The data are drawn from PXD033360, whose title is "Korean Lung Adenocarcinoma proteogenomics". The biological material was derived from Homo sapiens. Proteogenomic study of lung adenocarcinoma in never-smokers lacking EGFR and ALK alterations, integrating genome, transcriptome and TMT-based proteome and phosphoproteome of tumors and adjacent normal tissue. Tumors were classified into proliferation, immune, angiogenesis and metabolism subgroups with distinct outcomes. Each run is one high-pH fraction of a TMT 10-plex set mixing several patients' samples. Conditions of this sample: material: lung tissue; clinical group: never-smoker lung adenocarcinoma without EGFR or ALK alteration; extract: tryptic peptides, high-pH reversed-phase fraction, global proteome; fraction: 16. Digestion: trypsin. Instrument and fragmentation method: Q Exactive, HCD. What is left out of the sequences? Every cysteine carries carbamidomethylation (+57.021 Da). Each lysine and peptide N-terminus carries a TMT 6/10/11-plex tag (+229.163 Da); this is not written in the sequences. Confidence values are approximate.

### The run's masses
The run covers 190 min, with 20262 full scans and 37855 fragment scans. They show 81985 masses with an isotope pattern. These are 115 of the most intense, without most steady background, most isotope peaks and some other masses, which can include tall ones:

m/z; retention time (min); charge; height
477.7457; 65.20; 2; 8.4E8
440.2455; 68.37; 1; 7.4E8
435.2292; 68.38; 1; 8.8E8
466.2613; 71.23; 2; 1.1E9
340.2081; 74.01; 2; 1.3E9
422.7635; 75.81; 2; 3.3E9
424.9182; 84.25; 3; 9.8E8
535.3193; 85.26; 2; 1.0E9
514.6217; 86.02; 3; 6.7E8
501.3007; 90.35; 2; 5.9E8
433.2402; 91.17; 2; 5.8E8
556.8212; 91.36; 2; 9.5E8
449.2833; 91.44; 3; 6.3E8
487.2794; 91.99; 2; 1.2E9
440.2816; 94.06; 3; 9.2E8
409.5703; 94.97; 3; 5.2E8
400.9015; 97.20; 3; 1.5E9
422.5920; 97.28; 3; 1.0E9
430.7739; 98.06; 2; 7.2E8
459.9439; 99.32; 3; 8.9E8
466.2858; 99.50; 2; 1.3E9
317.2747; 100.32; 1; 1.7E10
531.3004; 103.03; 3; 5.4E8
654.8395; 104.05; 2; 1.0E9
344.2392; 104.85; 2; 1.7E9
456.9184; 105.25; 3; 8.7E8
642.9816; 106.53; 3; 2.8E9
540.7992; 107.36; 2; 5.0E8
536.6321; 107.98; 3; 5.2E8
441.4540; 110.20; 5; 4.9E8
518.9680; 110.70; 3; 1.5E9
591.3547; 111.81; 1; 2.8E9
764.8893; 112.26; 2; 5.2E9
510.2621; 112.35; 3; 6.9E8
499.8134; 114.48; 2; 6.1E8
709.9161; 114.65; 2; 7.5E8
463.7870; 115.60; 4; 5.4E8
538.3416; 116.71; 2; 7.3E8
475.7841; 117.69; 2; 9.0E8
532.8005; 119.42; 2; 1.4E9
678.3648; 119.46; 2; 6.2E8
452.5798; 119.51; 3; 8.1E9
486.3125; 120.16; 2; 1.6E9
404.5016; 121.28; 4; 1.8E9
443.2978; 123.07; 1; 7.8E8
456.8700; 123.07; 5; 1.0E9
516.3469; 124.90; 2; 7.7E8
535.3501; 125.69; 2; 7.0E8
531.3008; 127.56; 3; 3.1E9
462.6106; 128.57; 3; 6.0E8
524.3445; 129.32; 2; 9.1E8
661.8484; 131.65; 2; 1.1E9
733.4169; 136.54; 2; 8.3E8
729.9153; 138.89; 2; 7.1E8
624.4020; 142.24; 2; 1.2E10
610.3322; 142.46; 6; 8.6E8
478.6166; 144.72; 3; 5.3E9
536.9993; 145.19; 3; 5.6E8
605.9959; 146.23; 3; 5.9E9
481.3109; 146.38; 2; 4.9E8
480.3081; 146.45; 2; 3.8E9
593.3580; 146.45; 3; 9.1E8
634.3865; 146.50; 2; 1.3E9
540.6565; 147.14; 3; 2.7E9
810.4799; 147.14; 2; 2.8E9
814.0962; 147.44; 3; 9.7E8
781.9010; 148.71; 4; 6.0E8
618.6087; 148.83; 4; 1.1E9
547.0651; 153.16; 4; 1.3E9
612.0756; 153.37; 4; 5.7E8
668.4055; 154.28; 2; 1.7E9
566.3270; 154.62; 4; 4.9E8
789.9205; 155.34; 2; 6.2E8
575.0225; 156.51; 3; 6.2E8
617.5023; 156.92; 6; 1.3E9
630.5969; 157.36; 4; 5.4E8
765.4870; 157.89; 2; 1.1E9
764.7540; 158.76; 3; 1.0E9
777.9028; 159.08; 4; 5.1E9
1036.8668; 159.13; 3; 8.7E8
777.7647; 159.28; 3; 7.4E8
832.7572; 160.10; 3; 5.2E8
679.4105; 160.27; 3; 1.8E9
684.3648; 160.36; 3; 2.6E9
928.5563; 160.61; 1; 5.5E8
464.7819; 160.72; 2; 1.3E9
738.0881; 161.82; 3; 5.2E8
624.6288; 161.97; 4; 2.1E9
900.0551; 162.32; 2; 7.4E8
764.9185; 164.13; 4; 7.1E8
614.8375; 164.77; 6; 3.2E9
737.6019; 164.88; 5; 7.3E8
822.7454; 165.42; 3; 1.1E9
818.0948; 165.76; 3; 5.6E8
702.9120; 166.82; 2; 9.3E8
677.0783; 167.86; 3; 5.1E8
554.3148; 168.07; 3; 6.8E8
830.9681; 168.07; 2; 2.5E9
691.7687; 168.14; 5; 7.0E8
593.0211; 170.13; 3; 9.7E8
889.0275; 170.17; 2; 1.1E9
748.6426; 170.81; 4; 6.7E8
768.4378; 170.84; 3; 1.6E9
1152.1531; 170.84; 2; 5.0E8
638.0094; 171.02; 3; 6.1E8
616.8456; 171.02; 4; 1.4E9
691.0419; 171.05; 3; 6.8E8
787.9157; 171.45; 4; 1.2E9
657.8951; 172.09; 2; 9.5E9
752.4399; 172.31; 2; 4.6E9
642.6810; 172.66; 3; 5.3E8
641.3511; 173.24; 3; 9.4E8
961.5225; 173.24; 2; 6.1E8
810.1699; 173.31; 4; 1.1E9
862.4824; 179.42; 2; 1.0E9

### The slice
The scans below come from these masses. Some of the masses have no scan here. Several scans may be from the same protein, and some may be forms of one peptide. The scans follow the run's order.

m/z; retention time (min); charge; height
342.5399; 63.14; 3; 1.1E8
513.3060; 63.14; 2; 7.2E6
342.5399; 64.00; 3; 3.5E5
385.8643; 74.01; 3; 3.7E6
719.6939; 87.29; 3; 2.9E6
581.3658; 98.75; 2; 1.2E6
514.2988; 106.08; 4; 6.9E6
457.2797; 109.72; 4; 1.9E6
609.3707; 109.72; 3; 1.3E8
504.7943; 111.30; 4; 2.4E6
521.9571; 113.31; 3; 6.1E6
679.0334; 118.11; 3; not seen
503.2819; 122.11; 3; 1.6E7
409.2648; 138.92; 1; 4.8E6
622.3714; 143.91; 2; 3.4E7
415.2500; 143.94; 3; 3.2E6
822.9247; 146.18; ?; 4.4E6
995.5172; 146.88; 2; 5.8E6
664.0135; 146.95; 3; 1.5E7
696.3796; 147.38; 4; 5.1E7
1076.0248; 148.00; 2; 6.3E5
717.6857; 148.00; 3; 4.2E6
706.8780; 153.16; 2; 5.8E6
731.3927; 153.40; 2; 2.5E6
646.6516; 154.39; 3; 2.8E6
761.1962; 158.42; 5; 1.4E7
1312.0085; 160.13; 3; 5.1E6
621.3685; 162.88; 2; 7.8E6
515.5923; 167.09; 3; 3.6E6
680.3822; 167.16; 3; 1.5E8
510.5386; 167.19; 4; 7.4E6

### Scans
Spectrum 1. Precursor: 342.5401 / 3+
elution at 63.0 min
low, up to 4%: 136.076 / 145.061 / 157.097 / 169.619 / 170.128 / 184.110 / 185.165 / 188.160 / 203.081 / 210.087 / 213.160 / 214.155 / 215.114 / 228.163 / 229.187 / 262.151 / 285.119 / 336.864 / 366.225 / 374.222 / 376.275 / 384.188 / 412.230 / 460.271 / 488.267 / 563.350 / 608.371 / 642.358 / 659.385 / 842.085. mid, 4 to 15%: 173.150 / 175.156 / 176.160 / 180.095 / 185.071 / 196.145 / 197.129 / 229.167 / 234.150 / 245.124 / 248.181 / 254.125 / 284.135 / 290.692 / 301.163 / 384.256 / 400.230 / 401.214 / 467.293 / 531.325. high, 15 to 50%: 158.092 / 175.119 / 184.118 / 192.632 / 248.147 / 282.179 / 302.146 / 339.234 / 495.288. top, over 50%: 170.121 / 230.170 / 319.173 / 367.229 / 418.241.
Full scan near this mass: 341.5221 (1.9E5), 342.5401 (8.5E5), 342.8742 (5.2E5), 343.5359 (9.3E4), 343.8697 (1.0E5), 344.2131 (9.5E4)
Peptide: HQIVGSR
Probability correct: 0.99
From: Basement membrane-specific heparan sulfate proteoglycan core protein (HSPG2, P98160)
Peak annotations:
GS internal	145.061
VG internal	157.097
y1-NH3	158.092
y1	175.119
b1(2+)	184.118
IV-CO internal	185.165
IV internal	213.160
whole tag	230.170
y2-NH3	245.124
b2(2+)	248.147
y2	262.151
y3-H2O	301.163
y3-NH3	302.146
y3	319.173
precursor-NH3(3+)	336.864
a1	339.234
b1	367.229
b5-NH3(2+)	374.222
y4-H2O	400.230
y4-NH3	401.214
y4	418.241
a2	467.293
b2	495.288
y5	531.325
b3	608.371
y6-NH3	642.358
y6	659.385

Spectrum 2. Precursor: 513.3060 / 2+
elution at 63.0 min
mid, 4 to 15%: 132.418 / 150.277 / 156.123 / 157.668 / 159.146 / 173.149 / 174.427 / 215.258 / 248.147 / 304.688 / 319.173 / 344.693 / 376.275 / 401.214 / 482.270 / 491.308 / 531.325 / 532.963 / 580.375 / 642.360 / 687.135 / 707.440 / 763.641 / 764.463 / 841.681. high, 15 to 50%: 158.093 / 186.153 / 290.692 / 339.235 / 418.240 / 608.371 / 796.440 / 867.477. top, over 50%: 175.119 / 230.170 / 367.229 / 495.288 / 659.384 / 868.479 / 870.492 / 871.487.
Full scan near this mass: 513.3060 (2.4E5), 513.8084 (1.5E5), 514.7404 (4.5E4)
The same neutral mass as scan 1, at another charge and at about the same time. Recurring here: scan 1's b1, b2, b3, y1, y3, y4, y5 and y6.
Peptide: HQIVGSR
Probability correct: 0.99
From: Basement membrane-specific heparan sulfate proteoglycan core protein (HSPG2, P98160)
Peak annotations:
y1-NH3	158.093
y1	175.119
whole tag	230.170
y3	319.173
a1	339.235
b1	367.229
y4-NH3	401.214
y4	418.240
b2	495.288
y5	531.325
a3	580.375
b3	608.371
y6-NH3	642.360
y6	659.384
b4	707.440
b5	764.463

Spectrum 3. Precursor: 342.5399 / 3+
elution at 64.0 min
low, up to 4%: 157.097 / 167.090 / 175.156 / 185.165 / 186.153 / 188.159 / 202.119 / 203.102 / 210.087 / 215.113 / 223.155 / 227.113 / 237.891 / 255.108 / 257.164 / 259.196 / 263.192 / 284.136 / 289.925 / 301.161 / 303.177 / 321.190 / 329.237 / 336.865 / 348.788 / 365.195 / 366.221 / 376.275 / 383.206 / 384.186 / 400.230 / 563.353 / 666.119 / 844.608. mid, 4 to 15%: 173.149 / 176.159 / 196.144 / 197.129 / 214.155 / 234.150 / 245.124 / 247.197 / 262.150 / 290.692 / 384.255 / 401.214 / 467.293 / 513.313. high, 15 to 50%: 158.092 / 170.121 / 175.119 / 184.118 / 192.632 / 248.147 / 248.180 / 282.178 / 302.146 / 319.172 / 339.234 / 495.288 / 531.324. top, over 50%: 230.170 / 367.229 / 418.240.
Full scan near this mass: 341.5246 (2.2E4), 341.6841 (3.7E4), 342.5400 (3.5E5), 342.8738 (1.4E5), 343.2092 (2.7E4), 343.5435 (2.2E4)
The same neutral mass as scan 2, in a different charge state. Recurring here: scan 2's b1, b2, y1, y3, y4 and y5.
Peptide: HQIVGSR
Probability correct: 0.99
From: Basement membrane-specific heparan sulfate proteoglycan core protein (HSPG2, P98160)
Peak annotations:
VG internal	157.097
y1-NH3	158.092
y1	175.119
b1(2+)	184.118
whole tag	230.170
y2-NH3	245.124
b2(2+)	248.147
y5-H2O(2+)	257.164
y2	262.150
y3-H2O	301.161
y3-NH3	302.146
y3	319.172
y6-H2O(2+)	321.190
precursor-NH3(3+)	336.865
a1	339.234
b1	367.229
y4-H2O	400.230
y4-NH3	401.214
y4	418.240
a2	467.293
b2	495.288
y5-H2O	513.313
y5	531.324

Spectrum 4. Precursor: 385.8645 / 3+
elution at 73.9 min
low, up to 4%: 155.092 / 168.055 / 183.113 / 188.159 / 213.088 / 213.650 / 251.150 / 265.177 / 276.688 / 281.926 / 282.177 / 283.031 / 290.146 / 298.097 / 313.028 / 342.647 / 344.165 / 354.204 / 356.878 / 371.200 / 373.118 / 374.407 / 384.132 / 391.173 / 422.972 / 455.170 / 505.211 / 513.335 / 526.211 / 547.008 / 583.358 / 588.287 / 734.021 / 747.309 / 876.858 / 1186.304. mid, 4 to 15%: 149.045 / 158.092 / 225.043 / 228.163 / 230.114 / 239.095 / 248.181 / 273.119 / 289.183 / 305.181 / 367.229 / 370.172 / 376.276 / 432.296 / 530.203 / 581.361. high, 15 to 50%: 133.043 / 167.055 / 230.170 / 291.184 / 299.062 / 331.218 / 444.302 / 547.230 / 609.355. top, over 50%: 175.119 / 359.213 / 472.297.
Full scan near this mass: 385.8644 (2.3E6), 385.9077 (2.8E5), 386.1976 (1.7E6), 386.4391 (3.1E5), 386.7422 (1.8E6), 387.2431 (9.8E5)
Peptide: ELHCPDR
Probability correct: 0.98
From: Protein FAM98C (FAM98C, Q17RN3)
Peak annotations:
immonium C(cam)	133.043
y1-NH3	158.092
y1	175.119
PD internal	213.088
whole tag	230.170
LH internal	251.150
y2-NH3	273.119
y2	290.146
HC internal	298.097
b3(2+)	305.181
a1	331.218
y5(2+)	342.647
b1	359.213
y3-NH3	370.172
CPD internal	373.118
a2	444.302
b2	472.297
y4-NH3	530.203
y4	547.230
a3	581.361
b3	609.355

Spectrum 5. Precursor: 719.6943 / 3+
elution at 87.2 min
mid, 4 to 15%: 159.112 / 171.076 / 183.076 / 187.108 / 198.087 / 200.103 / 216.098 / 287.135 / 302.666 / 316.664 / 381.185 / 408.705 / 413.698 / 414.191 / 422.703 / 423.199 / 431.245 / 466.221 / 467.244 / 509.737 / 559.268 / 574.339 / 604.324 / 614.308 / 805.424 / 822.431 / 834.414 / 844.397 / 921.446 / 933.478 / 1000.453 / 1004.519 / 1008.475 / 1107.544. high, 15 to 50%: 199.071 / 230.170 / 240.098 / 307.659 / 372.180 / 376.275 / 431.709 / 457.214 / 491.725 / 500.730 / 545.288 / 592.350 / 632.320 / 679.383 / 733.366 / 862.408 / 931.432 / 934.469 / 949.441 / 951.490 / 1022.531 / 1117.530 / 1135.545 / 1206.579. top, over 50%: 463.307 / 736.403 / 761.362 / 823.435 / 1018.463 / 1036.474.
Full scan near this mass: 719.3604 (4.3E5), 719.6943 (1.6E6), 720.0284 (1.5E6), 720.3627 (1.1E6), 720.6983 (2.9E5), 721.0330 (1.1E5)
Peptide: SNNSETSSVAQSGSESK
Probability correct: 0.99
From: E3 SUMO-protein ligase RanBP2 (RANBP2, P49792) (or a close relative)
Peak annotations:
SV-CO internal	159.112
SV internal	187.108
QS-H2O internal	198.087
AQ internal	200.103
QS internal	216.098
whole tag	230.170
AQS internal	287.135
y1	376.275
b2	431.245
y2	463.307
y7-H2O(2+)	467.244
b3	545.288
y3-H2O	574.339
y3	592.350
a4	604.324
b4-H2O	614.308
b4	632.320
y4	679.383
a5	733.366
y5	736.403
b5	761.362
y6-H2O	805.424
y6	823.435
a6	834.414
b6-H2O	844.397
b6	862.408
a7	921.446
b7-H2O	931.432
y7-H2O	933.478
y7-NH3	934.469
b7	949.441
y7	951.490
y8-H2O	1004.519
a8	1008.475
b8-H2O	1018.463
y8	1022.531
b8	1036.474
a9	1107.544
b9-H2O	1117.530
b9	1135.545
b10	1206.579

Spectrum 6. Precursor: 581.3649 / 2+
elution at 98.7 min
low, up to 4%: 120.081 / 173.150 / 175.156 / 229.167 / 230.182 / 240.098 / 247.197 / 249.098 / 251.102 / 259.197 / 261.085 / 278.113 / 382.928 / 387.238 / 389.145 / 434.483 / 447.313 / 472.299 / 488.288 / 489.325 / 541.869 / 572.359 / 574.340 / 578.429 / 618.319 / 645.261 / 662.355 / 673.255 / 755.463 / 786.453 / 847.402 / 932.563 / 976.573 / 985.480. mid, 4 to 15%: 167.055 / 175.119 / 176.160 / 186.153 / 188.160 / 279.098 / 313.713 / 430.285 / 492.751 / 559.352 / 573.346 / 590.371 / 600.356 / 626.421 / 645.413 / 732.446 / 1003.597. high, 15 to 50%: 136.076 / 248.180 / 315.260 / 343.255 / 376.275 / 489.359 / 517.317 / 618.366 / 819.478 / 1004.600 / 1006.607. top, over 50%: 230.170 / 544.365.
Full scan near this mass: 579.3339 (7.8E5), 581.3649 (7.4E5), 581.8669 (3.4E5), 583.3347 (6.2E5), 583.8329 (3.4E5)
Peptide: ISSTPAK
Probability correct: 0.99
From: Basement membrane-specific heparan sulfate proteoglycan core protein (HSPG2, P98160)
Peak annotations:
whole tag	230.170
a1	315.260
b1	343.255
y1	376.275
b2	430.285
y2	447.313
a3	489.325
b3	517.317
y3	544.365
precursor-H2O(2+)	572.359
a4	590.371
b4-H2O	600.356
b4	618.366
y4	645.413
y5	732.446
b6	786.453
y6	819.478

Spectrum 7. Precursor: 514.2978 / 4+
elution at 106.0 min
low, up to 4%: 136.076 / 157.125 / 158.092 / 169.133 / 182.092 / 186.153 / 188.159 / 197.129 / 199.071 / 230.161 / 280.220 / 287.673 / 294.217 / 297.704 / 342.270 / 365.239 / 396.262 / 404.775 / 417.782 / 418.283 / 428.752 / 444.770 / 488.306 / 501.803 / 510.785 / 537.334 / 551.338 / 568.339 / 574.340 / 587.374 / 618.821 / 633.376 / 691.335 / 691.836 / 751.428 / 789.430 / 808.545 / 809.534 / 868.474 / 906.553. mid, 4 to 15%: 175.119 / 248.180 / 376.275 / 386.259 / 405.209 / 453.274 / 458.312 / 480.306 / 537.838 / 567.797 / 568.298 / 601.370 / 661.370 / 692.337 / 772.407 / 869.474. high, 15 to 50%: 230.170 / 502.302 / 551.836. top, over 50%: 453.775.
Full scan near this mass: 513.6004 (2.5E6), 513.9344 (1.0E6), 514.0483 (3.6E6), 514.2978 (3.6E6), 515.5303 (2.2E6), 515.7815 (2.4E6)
Peptide: KFGDPVVQSDM(ox)K
Probability correct: 0.90
From: Heat shock 70 kDa protein 1A (HSPA1A, P0DMV8)
Peak annotations:
PV-CO internal	169.133
PV internal	197.129
whole tag	230.170
b1(2+)	294.217
y1	376.275
b3(2+)	396.262
b4-H2O(2+)	444.770
b4(2+)	453.775
b5(2+)	502.302
b6(2+)	551.836
y3-CH4SO	574.340
b7(2+)	601.370
y4-CH4SO	661.370
y5-CH4SO	789.430

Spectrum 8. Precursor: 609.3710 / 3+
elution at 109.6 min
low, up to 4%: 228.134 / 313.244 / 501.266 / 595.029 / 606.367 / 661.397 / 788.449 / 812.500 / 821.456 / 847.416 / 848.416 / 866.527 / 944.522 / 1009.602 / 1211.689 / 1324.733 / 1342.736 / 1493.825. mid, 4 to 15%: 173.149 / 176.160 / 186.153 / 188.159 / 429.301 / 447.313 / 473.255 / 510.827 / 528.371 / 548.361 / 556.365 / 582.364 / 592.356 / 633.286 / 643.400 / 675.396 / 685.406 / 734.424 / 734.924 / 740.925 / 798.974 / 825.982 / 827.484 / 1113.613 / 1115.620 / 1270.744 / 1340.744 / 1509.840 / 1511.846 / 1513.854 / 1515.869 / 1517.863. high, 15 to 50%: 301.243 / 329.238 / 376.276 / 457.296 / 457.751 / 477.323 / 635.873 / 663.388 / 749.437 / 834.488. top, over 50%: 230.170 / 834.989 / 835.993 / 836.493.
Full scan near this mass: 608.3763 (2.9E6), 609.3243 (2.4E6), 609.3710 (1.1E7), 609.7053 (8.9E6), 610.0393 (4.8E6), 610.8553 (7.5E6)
Peptide: VQVSYKGETK
Probability correct: 0.99
From: Heat shock 70 kDa protein 1A (HSPA1A, P0DMV8)
Peak annotations:
whole tag	230.170
a1	301.243
b1	329.238
y1	376.276
a2	429.301
b2	457.296
y2	477.323
y5(2+)	510.827
a3	528.371
b3	556.365
b6(2+)	582.364
y6(2+)	592.356
y3	606.367
y7(2+)	635.873
b4	643.400
y4	663.388
b8(2+)	675.396
y8(2+)	685.406
y9-NH3(2+)	740.925
y9(2+)	749.437
b5-H2O	788.449
y7	1270.744

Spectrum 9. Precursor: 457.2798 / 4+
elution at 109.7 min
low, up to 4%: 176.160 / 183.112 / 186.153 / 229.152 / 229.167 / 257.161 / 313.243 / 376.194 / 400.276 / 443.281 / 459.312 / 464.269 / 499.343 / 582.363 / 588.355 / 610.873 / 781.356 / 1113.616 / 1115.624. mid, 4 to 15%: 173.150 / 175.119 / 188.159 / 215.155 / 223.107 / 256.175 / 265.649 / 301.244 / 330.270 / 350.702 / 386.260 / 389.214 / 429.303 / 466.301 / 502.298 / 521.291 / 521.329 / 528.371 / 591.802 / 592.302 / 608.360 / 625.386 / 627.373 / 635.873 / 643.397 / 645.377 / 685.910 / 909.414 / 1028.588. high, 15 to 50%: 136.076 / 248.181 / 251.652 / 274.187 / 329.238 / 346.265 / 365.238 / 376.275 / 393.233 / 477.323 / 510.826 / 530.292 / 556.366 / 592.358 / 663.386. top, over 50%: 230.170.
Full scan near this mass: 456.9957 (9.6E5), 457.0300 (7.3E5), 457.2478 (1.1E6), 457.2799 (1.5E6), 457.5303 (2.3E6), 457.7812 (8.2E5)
The same neutral mass as scan 8, in a different charge state and at about the same time. Recurring here: scan 8's b4, b6(2+), y1, y2, y4, y5(2+), y6(2+) and y7(2+).
Peptide: VQVSYKGETK
Probability correct: 0.99
From: Heat shock 70 kDa protein 1A (HSPA1A, P0DMV8)
Peak annotations:
immonium Y	136.076
whole tag	230.170
a1	301.244
b1	329.238
y1	376.275
a2	429.303
y2-H2O	459.312
y2	477.323
y5(2+)	510.826
YK internal	521.329
a3	528.371
b3	556.366
b6(2+)	582.363
y3-H2O	588.355
y6(2+)	592.358
SYK internal	608.360
b7(2+)	610.873
b4-H2O	625.386
y7(2+)	635.873
b4	643.397
y4-H2O	645.377
y4	663.386

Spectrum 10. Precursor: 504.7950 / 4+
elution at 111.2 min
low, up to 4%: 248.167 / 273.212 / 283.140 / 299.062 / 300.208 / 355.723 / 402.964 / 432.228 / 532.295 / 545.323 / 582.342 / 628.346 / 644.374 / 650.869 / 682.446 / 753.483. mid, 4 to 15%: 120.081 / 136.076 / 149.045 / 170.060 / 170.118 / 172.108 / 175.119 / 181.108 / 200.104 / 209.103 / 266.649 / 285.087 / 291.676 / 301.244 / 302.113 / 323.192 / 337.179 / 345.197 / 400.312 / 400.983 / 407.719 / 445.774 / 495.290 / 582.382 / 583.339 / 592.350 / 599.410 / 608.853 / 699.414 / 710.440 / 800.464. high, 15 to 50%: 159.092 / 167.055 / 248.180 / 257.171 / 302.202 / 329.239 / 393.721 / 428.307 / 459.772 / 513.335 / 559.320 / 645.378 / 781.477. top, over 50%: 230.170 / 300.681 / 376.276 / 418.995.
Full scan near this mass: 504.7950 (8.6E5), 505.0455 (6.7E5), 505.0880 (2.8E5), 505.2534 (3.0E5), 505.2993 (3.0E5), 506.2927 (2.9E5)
Peptide: VVPGQAHAQVTWHK
Probability correct: 0.99
From: Basement membrane-specific heparan sulfate proteoglycan core protein (HSPG2, P98160)
Peak annotations:
immonium W	159.092
whole tag	230.170
y2(2+)	257.171
PGQ internal	283.140
a1	301.244
b1	329.239
y1	376.276
a2	400.312
b2	428.307
b7(2+)	459.772
b8(2+)	495.290
y2	513.335
b9(2+)	559.320
b4	582.382
b10(2+)	608.853
b11-NH3(2+)	650.869
a5	682.446
y3	699.414
b5	710.440
a6	753.483
b6	781.477
y4	800.464

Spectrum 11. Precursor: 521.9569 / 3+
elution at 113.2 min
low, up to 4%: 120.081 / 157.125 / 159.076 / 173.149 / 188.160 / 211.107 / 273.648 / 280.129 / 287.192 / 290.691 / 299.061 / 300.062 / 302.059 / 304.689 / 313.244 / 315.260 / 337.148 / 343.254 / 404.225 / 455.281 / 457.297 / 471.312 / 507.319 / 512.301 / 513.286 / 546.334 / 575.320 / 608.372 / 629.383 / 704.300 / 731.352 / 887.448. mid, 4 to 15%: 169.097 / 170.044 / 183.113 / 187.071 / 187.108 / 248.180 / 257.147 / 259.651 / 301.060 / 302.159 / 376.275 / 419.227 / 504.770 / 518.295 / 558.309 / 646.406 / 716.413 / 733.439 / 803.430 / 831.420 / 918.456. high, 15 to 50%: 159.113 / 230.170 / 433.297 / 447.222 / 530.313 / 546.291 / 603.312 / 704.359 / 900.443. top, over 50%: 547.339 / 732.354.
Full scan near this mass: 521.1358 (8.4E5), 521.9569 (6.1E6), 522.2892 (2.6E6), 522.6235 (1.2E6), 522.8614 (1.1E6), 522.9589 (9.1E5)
Peptide: GCVGEVSVNGK
Probability correct: 0.99
From: Basement membrane-specific heparan sulfate proteoglycan core protein (HSPG2, P98160)
Peak annotations:
GE-CO internal	159.076
VS-CO internal	159.113
VS-H2O internal	169.097
GE internal	187.071
VS internal	187.108
whole tag	230.170
b1	287.192
y1	376.275
a2	419.227
y2	433.297
b2	447.222
a3	518.295
y3-NH3	530.313
b3	546.291
y3	547.339
a4	575.320
b4	603.312
y4-NH3	629.383
y4	646.406
a5	704.359
y5-NH3	716.413
b5	732.354
y5	733.439
a6	803.430
b6	831.420
b7-H2O	900.443
b7	918.456

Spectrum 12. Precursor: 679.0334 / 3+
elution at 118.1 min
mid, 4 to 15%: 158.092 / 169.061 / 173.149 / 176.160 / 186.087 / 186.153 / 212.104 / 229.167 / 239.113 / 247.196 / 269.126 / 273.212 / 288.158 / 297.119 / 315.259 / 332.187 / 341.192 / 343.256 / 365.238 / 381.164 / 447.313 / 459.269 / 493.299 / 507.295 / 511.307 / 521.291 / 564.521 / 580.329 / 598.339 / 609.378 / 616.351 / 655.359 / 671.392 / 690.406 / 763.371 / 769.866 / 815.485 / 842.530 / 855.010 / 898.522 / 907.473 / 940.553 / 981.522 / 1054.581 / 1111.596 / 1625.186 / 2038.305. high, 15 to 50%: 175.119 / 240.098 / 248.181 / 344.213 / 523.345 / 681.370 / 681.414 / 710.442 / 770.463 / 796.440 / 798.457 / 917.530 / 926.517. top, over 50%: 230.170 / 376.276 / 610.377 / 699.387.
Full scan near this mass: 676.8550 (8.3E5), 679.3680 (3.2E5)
Peptide: PPSSTVQQGQDASFK
Probability correct: 0.99
From: Basement membrane-specific heparan sulfate proteoglycan core protein (HSPG2, P98160)
Peak annotations:
QG-CO internal	158.092
QG internal	186.087
whole tag	230.170
STV internal	288.158
y1	376.276
b3-H2O	493.299
b3	511.307
y2	523.345
b4-H2O	580.329
b4	598.339
y3	610.377
a5	671.392
y4	681.414
b5	699.387
a6	770.463
y5	796.440
b6	798.457
a7	898.522
y6-NH3	907.473
b7	926.517
y7	981.522
b8	1054.581
b9	1111.596

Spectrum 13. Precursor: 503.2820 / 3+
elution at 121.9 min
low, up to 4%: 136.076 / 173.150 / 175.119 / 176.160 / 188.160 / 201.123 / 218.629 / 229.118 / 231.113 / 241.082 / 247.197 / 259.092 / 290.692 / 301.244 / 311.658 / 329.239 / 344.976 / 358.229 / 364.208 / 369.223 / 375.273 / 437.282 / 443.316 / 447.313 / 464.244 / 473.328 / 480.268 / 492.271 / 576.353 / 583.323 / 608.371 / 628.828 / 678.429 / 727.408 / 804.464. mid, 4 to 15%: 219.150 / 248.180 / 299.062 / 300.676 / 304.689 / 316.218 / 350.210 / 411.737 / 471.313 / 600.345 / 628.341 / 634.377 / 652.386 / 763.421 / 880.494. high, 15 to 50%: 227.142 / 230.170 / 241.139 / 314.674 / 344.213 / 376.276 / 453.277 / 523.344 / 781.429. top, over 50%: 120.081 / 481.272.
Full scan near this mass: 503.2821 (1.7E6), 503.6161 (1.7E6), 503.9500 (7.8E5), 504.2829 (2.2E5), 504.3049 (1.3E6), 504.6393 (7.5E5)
Peptide: NHFVEEFK
Probability correct: 0.99
From: Heat shock 70 kDa protein 1A (HSPA1A, P0DMV8)
Peak annotations:
immonium F	120.081
VE-CO internal	201.123
VE internal	229.118
whole tag	230.170
EE-H2O internal	241.082
b2(2+)	241.139
EE internal	259.092
b3(2+)	314.674
a1	316.218
b1	344.213
b4(2+)	364.208
y1	376.276
a2	453.277
b2-NH3	464.244
b2	481.272
y2	523.344
a3	600.345
b3	628.341
y3-H2O	634.377
y3	652.386
b4	727.408
y4-H2O	763.421
y4	781.429
y5	880.494

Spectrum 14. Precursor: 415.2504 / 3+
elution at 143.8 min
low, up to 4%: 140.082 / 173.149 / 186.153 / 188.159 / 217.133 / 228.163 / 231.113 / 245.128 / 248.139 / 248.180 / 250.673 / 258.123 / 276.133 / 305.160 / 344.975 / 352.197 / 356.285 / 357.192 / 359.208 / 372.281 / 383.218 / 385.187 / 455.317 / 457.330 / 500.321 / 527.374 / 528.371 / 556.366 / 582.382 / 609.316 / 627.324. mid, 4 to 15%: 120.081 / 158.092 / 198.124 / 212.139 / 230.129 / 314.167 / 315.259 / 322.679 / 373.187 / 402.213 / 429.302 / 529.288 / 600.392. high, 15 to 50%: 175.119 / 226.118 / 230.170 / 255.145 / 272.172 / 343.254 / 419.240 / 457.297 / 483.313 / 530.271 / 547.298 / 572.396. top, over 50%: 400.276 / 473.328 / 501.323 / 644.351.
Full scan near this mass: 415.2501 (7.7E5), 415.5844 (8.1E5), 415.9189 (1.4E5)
Peptide: LGTVPQFPR
Probability correct: 0.99
From: Basement membrane-specific heparan sulfate proteoglycan core protein (HSPG2, P98160)
Peak annotations:
immonium F	120.081
y1-NH3	158.092
y1	175.119
PQ-CO internal	198.124
FP-CO internal	217.133
PQ internal	226.118
whole tag	230.170
FP internal	245.128
QF-CO internal	248.139
y2-NH3	255.145
y2	272.172
QF internal	276.133
y5-NH3(2+)	314.167
a1	315.259
y5(2+)	322.679
b1	343.254
a2	372.281
PQF internal	373.187
b2	400.276
y3-NH3	402.213
y3	419.240
a3	473.328
b3-H2O	483.313
b3	501.323
y4-H2O	529.288
y4-NH3	530.271
y4	547.298
a4	572.396
b4-H2O	582.382
b4	600.392
y5-NH3	627.324
y5	644.351

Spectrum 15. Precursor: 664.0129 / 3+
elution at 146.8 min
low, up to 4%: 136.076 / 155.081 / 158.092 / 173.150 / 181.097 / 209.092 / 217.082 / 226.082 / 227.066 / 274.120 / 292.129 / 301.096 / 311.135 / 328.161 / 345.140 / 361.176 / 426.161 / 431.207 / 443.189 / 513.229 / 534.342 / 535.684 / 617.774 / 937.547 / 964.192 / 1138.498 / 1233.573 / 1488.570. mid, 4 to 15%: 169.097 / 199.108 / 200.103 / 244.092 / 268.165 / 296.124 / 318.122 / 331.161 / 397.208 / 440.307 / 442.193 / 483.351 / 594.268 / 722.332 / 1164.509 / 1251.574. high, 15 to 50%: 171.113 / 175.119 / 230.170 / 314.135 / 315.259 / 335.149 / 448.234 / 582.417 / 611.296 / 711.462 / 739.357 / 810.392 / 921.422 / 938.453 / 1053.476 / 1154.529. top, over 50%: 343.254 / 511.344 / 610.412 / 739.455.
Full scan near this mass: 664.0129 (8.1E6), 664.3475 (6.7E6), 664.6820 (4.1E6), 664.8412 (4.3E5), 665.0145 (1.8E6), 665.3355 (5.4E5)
Peptide: LPAVEPTDQAQYLCR
Probability correct: 0.99
From: Basement membrane-specific heparan sulfate proteoglycan core protein (HSPG2, P98160)
Peak annotations:
immonium Y	136.076
y1-NH3	158.092
PA internal	169.097
AV internal	171.113
y1	175.119
PT-H2O internal	181.097
PT internal	199.108
QA internal	200.103
TD internal	217.082
whole tag	230.170
DQ internal	244.092
PAV internal	268.165
LC internal	274.120
QY internal	292.129
PTD-H2O internal	296.124
PTD internal	314.135
a1	315.259
y2-NH3	318.122
QAQ internal	328.161
y2	335.149
b1	343.254
TDQ internal	345.140
PAVE internal	397.208
y3-NH3	431.207
b2	440.307
PTDQ internal	442.193
DQAQ internal	443.189
y3	448.234
a3	483.351
b3	511.344
PTDQA internal	513.229
a4	582.417
y4-NH3	594.268
b4	610.412
y4	611.296
y10-NH3(2+)	617.774
a5	711.462
y5-NH3	722.332
y5	739.357
b5	739.455
y6	810.392
y7-NH3	921.422
b7	937.547
y7	938.453
y8	1053.476
y9	1154.529
y10-H2O	1233.573
y10	1251.574

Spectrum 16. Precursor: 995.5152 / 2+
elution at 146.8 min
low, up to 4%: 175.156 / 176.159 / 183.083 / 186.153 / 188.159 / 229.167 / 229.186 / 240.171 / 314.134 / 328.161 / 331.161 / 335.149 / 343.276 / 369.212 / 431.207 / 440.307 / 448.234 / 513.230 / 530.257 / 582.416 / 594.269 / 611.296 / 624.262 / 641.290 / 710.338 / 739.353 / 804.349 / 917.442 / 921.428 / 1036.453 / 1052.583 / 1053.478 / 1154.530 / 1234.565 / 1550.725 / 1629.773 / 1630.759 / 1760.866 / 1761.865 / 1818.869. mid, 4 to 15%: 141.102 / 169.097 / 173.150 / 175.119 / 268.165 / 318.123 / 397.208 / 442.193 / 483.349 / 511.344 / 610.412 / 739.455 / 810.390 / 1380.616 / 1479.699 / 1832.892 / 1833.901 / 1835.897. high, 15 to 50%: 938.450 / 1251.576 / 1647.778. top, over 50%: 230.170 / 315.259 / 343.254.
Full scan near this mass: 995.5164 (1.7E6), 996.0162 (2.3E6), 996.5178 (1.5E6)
Same neutral mass as scan 15, at another charge and at about the same time. Recurring here: scan 15's y3, y4, y5, y6, y7, y8, y9 and y10.
Peptide: LPAVEPTDQAQYLCR
Probability correct: 0.99
From: Basement membrane-specific heparan sulfate proteoglycan core protein (HSPG2, P98160)
Peak annotations:
PA-CO internal	141.102
PA internal	169.097
y1	175.119
whole tag	230.170
PAV internal	268.165
PTD internal	314.134
a1	315.259
y2-NH3	318.123
QAQ internal	328.161
y2	335.149
b1	343.254
PAVE internal	397.208
y3-NH3	431.207
b2	440.307
PTDQ internal	442.193
y3	448.234
a3	483.349
b3	511.344
PTDQA internal	513.230
a4	582.416
y4-NH3	594.269
b4	610.412
y4	611.296
PTDQAQ internal	641.290
y5	739.353
b5	739.455
y6	810.390
y7-NH3	921.428
y7	938.450
y8-NH3	1036.453
b8	1052.583
y8	1053.478
y9	1154.530
y10	1251.576
y11	1380.616
y12	1479.699
y13	1550.725
y14-H2O	1629.773
y14-NH3	1630.759
y14	1647.778

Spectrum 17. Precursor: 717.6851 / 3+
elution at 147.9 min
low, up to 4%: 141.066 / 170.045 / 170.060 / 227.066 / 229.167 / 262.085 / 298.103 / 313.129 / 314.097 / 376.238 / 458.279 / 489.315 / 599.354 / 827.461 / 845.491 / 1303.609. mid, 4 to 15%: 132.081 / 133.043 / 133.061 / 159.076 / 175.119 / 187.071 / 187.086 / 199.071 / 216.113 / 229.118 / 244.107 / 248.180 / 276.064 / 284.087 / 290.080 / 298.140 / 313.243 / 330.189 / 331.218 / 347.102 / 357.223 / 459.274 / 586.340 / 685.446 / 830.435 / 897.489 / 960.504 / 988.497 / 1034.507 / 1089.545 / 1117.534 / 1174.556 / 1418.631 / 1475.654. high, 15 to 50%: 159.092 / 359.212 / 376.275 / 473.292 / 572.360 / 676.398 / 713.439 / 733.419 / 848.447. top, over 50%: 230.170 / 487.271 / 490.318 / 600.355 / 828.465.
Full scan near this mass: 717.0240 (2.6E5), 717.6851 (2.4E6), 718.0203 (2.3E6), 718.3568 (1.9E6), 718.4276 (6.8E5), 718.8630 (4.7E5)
Peptide: EQLLDCEGEDGWNK
Probability correct: 0.99
From: E3 SUMO-protein ligase RanBP2 (RANBP2, P49792) (or a close relative)
Peak annotations:
immonium C(cam)	133.043
EG-CO internal	159.076
immonium W	159.092
EG internal	187.071
GW-CO internal	216.113
LD internal	229.118
whole tag	230.170
GW internal	244.107
CE-CO internal	262.085
DC internal	276.064
CE internal	290.080
y3-NH3(2+)	330.189
a1	331.218
CEG internal	347.102
b1	359.212
y1	376.275
a2	459.274
y2-NH3	473.292
b2	487.271
y2	490.318
a3	572.360
b3	600.355
y3	676.398
a4	685.446
b4	713.439
y4	733.419
b5	828.465
y5-H2O	830.435
y5	848.447
a6	960.504
b6	988.497
y7	1034.507
a7	1089.545
b7	1117.534
b8	1174.556
b9	1303.609
b10	1418.631
b11	1475.654

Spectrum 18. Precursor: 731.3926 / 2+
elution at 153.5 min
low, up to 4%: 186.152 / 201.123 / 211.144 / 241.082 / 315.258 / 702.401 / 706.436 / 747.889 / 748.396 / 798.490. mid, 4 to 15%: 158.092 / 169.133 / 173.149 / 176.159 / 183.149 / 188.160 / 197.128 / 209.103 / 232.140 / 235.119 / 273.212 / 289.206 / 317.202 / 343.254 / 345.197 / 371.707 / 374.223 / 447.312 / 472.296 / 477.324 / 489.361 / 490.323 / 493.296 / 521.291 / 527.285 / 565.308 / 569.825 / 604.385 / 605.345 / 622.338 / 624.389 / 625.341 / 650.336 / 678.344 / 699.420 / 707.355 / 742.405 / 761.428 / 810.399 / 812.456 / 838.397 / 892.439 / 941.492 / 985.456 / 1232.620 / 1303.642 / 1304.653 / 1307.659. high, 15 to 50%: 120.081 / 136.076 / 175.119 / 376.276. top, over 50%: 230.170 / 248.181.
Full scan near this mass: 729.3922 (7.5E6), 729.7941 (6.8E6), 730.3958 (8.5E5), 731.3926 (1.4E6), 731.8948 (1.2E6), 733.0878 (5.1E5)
Peptide: SGFEGMFTK
Probability correct: 0.99
From: E3 SUMO-protein ligase RanBP2 (RANBP2, P49792)
Peak annotations:
immonium F	120.081
whole tag	230.170
a1	289.206
b1	317.202
b2	374.223
y1	376.276
y2	477.324
a3	493.296
b3	521.291
a4	622.338
y3	624.389
b4	650.336
b5	707.355
a6	810.399
y5	812.456
b6	838.397
y6	941.492
b7	985.456

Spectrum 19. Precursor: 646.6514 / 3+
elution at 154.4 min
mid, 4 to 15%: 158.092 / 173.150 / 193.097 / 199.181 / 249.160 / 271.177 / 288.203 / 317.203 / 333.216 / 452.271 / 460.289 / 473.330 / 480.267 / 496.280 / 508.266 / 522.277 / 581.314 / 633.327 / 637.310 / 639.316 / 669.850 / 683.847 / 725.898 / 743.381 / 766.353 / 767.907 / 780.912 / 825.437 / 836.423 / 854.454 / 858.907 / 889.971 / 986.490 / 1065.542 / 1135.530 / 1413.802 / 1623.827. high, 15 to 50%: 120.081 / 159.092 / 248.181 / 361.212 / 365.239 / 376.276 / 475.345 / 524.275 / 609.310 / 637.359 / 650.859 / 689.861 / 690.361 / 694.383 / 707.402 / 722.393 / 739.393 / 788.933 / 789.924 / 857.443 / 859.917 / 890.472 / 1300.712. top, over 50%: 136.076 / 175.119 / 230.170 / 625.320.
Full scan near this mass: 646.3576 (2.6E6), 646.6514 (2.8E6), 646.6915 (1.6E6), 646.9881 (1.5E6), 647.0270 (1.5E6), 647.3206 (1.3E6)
Peptide: SYEIM(ox)FREEFWR
Probability correct: 0.99
From: Basement membrane-specific heparan sulfate proteoglycan core protein (HSPG2, P98160)
Peak annotations:
immonium F	120.081
immonium Y	136.076
y1-NH3	158.092
immonium W	159.092
y1	175.119
whole tag	230.170
b1	317.203
a2	452.271
b2	480.267
y3	508.266
a3	581.314
b3	609.310
precursor-CH4SO(3+)	625.320
y4	637.310
b4	722.393
y5	766.353

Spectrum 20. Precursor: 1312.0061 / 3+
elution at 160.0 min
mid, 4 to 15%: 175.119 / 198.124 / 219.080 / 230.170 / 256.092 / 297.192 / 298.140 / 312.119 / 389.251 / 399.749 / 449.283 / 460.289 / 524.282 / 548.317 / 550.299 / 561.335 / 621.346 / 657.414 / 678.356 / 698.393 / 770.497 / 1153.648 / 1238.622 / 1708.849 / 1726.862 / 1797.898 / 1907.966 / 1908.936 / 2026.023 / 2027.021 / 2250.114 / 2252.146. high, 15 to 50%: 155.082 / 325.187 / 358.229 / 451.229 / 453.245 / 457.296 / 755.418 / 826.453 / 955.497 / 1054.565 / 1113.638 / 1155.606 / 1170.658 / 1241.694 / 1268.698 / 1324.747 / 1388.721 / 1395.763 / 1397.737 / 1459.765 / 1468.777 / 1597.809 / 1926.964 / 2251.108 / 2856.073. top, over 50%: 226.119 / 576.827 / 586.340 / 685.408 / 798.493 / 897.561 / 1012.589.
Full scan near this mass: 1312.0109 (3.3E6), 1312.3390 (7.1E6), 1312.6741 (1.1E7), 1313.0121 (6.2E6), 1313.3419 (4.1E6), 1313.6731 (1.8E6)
Peptide: QVEVIVDTGAM(ox)APGAPQVQAEEAELTVEAGHTATLR
Probability correct: 0.99
From: Basement membrane-specific heparan sulfate proteoglycan core protein (HSPG2, P98160)
Peak annotations:
PG internal	155.082
y1	175.119
PQ-CO internal	198.124
AM(ox) internal	219.080
PQ internal	226.119
whole tag	230.170
PQV internal	325.187
b1	358.229
y3	389.251
PGAPQ internal	451.229
PQVQ internal	453.245
b2	457.296
y4	460.289
PQVQA internal	524.282
PGAPQV internal	550.299
y5	561.335
b3	586.340
a4	657.414
b4	685.408
y6	698.393
y7	755.418
a5	770.497
b5	798.493
y8	826.453
b6	897.561
y9	955.497
b7	1012.589
y10	1054.565
b8	1113.638
y11	1155.606
b9	1170.658
b10	1241.694
y12	1268.698
b11	1388.721
b12-CH4SO	1395.763
y13	1397.737
b12	1459.765
y14	1468.777
y15	1597.809
y16-H2O	1708.849
y16	1726.862
y17	1797.898
y18-NH3	1908.936

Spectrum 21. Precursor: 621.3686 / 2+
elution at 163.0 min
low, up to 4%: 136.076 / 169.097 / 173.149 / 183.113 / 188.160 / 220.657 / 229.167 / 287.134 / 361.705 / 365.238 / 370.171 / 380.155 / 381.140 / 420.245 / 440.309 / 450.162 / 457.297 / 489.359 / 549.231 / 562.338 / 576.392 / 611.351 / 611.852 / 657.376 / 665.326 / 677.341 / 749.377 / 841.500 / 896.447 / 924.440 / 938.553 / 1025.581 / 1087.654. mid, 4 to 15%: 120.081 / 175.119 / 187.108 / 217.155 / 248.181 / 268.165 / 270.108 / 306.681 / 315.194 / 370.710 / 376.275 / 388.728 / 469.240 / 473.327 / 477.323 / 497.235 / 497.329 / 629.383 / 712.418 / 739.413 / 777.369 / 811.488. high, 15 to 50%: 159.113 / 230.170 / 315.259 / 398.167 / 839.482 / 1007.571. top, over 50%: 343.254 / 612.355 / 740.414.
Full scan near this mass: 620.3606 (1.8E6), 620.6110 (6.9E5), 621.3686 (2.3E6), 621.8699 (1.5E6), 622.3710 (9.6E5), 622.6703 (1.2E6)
Peptide: IPGDQVVSVV
Probability correct: 0.99
From: Basement membrane-specific heparan sulfate proteoglycan core protein (HSPG2, P98160)
Peak annotations:
VS-CO internal	159.113
VS-H2O internal	169.097
VS internal	187.108
y2	217.155
whole tag	230.170
PGD internal	270.108
a1	315.259
b1	343.254
PGDQ internal	398.167
b2	440.309
PGDQV internal	497.235
b3	497.329
b4	612.355
a5	712.418
b5	740.414
a6	811.488
b6	839.482
b7	938.553
b8-H2O	1007.571
b8	1025.581

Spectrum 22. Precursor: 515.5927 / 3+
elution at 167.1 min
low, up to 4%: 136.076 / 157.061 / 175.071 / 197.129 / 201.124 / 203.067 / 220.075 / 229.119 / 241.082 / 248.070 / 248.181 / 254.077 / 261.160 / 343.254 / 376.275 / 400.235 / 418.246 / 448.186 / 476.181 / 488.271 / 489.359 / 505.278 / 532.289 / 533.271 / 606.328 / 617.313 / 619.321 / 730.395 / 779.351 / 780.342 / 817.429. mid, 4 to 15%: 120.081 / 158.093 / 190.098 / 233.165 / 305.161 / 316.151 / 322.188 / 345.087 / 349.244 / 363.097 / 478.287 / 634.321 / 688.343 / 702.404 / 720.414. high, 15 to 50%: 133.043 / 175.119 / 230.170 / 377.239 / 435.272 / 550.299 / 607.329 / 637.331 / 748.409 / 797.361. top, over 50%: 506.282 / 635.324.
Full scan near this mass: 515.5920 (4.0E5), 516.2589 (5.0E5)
Peptide: FEELCSDLFR
Probability correct: 0.99
From: Heat shock 70 kDa protein 1A (HSPA1A, P0DMV8) (or a close relative)
Peak annotations:
immonium F	120.081
immonium C(cam)	133.043
y1-NH3	158.093
SD-CO internal	175.071
y1	175.119
DL-CO internal	201.124
SD internal	203.067
CS-CO internal	220.075
DL internal	229.119
whole tag	230.170
LF-CO internal	233.165
CS internal	248.070
LF internal	261.160
y2-NH3	305.161
SDL internal	316.151
y2	322.188
CSD-H2O internal	345.087
a1	349.244
CSD internal	363.097
b1	377.239
y3-NH3	418.246
y3	435.272
LCSD internal	476.181
a2	478.287
b2-H2O	488.271
b2	506.282
y4-H2O	532.289
y4-NH3	533.271
y4	550.299
a3	607.329
b3-H2O	617.313
y5-H2O	619.321
b3	635.324
y5	637.331
a4	720.414
b4-H2O	730.395
b4	748.409
y6-H2O	779.351
y6-NH3	780.342
y6	797.361

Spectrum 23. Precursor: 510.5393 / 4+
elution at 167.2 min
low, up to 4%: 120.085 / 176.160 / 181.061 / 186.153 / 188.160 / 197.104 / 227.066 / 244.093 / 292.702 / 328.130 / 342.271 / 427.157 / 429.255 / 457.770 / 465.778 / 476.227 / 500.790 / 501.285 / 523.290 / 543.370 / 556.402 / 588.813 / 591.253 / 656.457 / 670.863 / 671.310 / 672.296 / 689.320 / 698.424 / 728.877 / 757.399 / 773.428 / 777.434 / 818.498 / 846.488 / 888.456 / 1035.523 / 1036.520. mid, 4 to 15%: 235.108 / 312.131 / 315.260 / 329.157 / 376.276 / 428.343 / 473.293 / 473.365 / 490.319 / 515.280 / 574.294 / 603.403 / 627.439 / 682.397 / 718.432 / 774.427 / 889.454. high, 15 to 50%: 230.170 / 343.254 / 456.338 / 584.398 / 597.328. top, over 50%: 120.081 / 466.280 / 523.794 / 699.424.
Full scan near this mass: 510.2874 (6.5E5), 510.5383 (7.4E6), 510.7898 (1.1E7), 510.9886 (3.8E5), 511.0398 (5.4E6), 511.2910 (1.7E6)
Peptide: LLQDFFN(deam)GRDLNK
Probability correct: 0.99
From: Heat shock 70 kDa protein 1A (HSPA1A, P0DMV8)
Peak annotations:
immonium F	120.081
whole tag	230.170
QD internal	244.093
a1	315.260
N(deam)GR internal	329.157
b1	343.254
y1	376.276
a2	428.343
y5-NH3(2+)	429.255
b2	456.338
y6-NH3(2+)	457.770
y6(2+)	466.280
y2-NH3	473.293
FN(deam)GR internal	476.227
y2	490.319
y7-NH3(2+)	515.280
y7(2+)	523.794
a3	556.402
b3	584.398
y8-NH3(2+)	588.813
y8(2+)	597.328
y3	603.403
y9(2+)	670.863
b4-NH3	682.397
b4	699.424
y4	718.432
a5	818.498
b5	846.488

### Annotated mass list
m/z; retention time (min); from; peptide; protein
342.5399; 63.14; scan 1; HQIVGSR; HSPG2
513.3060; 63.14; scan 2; HQIVGSR; HSPG2
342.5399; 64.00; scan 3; HQIVGSR; HSPG2
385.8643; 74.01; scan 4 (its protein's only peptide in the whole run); ELHCPDR; FAM98C (rests on one peptide)
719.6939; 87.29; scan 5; SNNSETSSVAQSGSESK; RANBP2 (or a close relative)
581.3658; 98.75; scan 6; ISSTPAK; HSPG2
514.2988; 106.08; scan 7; KFGDPVVQSDM(ox)K; HSPA1A
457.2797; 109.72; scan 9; VQVSYKGETK; HSPA1A
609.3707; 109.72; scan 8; VQVSYKGETK; HSPA1A
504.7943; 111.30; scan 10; VVPGQAHAQVTWHK; HSPG2
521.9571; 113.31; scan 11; GCVGEVSVNGK; HSPG2
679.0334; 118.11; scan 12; PPSSTVQQGQDASFK; HSPG2
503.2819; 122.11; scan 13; NHFVEEFK; HSPA1A
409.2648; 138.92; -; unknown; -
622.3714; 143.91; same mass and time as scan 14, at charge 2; LGTVPQFPR; HSPG2
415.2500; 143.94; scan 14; LGTVPQFPR; HSPG2
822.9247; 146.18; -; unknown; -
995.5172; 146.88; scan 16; LPAVEPTDQAQYLCR; HSPG2
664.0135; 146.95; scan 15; LPAVEPTDQAQYLCR; HSPG2
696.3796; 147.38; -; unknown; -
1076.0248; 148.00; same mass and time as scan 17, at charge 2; EQLLDCEGEDGWNK; RANBP2 (or a close relative)
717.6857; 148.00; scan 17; EQLLDCEGEDGWNK; RANBP2 (or a close relative)
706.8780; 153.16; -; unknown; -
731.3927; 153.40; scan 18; SGFEGMFTK; RANBP2
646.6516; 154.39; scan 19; SYEIM(ox)FREEFWR; HSPG2
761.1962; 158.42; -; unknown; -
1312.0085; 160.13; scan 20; QVEVIVDTGAM(ox)APGAPQVQAEEAELTVEAGHTATLR; HSPG2
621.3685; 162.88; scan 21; IPGDQVVSVV; HSPG2
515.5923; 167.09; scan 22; FEELCSDLFR; HSPA1A (or a close relative)
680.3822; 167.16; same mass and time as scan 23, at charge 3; LLQDFFN(deam)GRDLNK; HSPA1A
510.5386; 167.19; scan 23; LLQDFFN(deam)GRDLNK; HSPA1A

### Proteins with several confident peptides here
- Scans 1, 2, 3, 6, 10, 11, 12, 14, 15, 16, 19, 20 and 21: 10 peptides of Basement membrane-specific heparan sulfate proteoglycan core protein (HSPG2, P98160). These scans cover residues 126-135, 189-197, 1458-1469, 1920-1934, 2174-2187, 2578-2584, 3028-3042, 3149-3155, 3197-3232 and 4075-4085 of its 4391 residues.
- Scans 5, 17 and 18: 3 peptides of E3 SUMO-protein ligase RanBP2 (RANBP2, P49792). These scans cover residues 136-149, 1597-1605 and 2555-2571 of its 3224 residues. 2 of the peptides could also come from a close relative.
- Scans 7, 8, 9, 13, 22 and 23: 5 peptides of Heat shock 70 kDa protein 1A (HSPA1A, P0DMV8). These scans cover residues 77-88, 103-112, 239-246, 302-311 and 349-361 of its 641 residues. 1 of the peptides could also come from a close relative.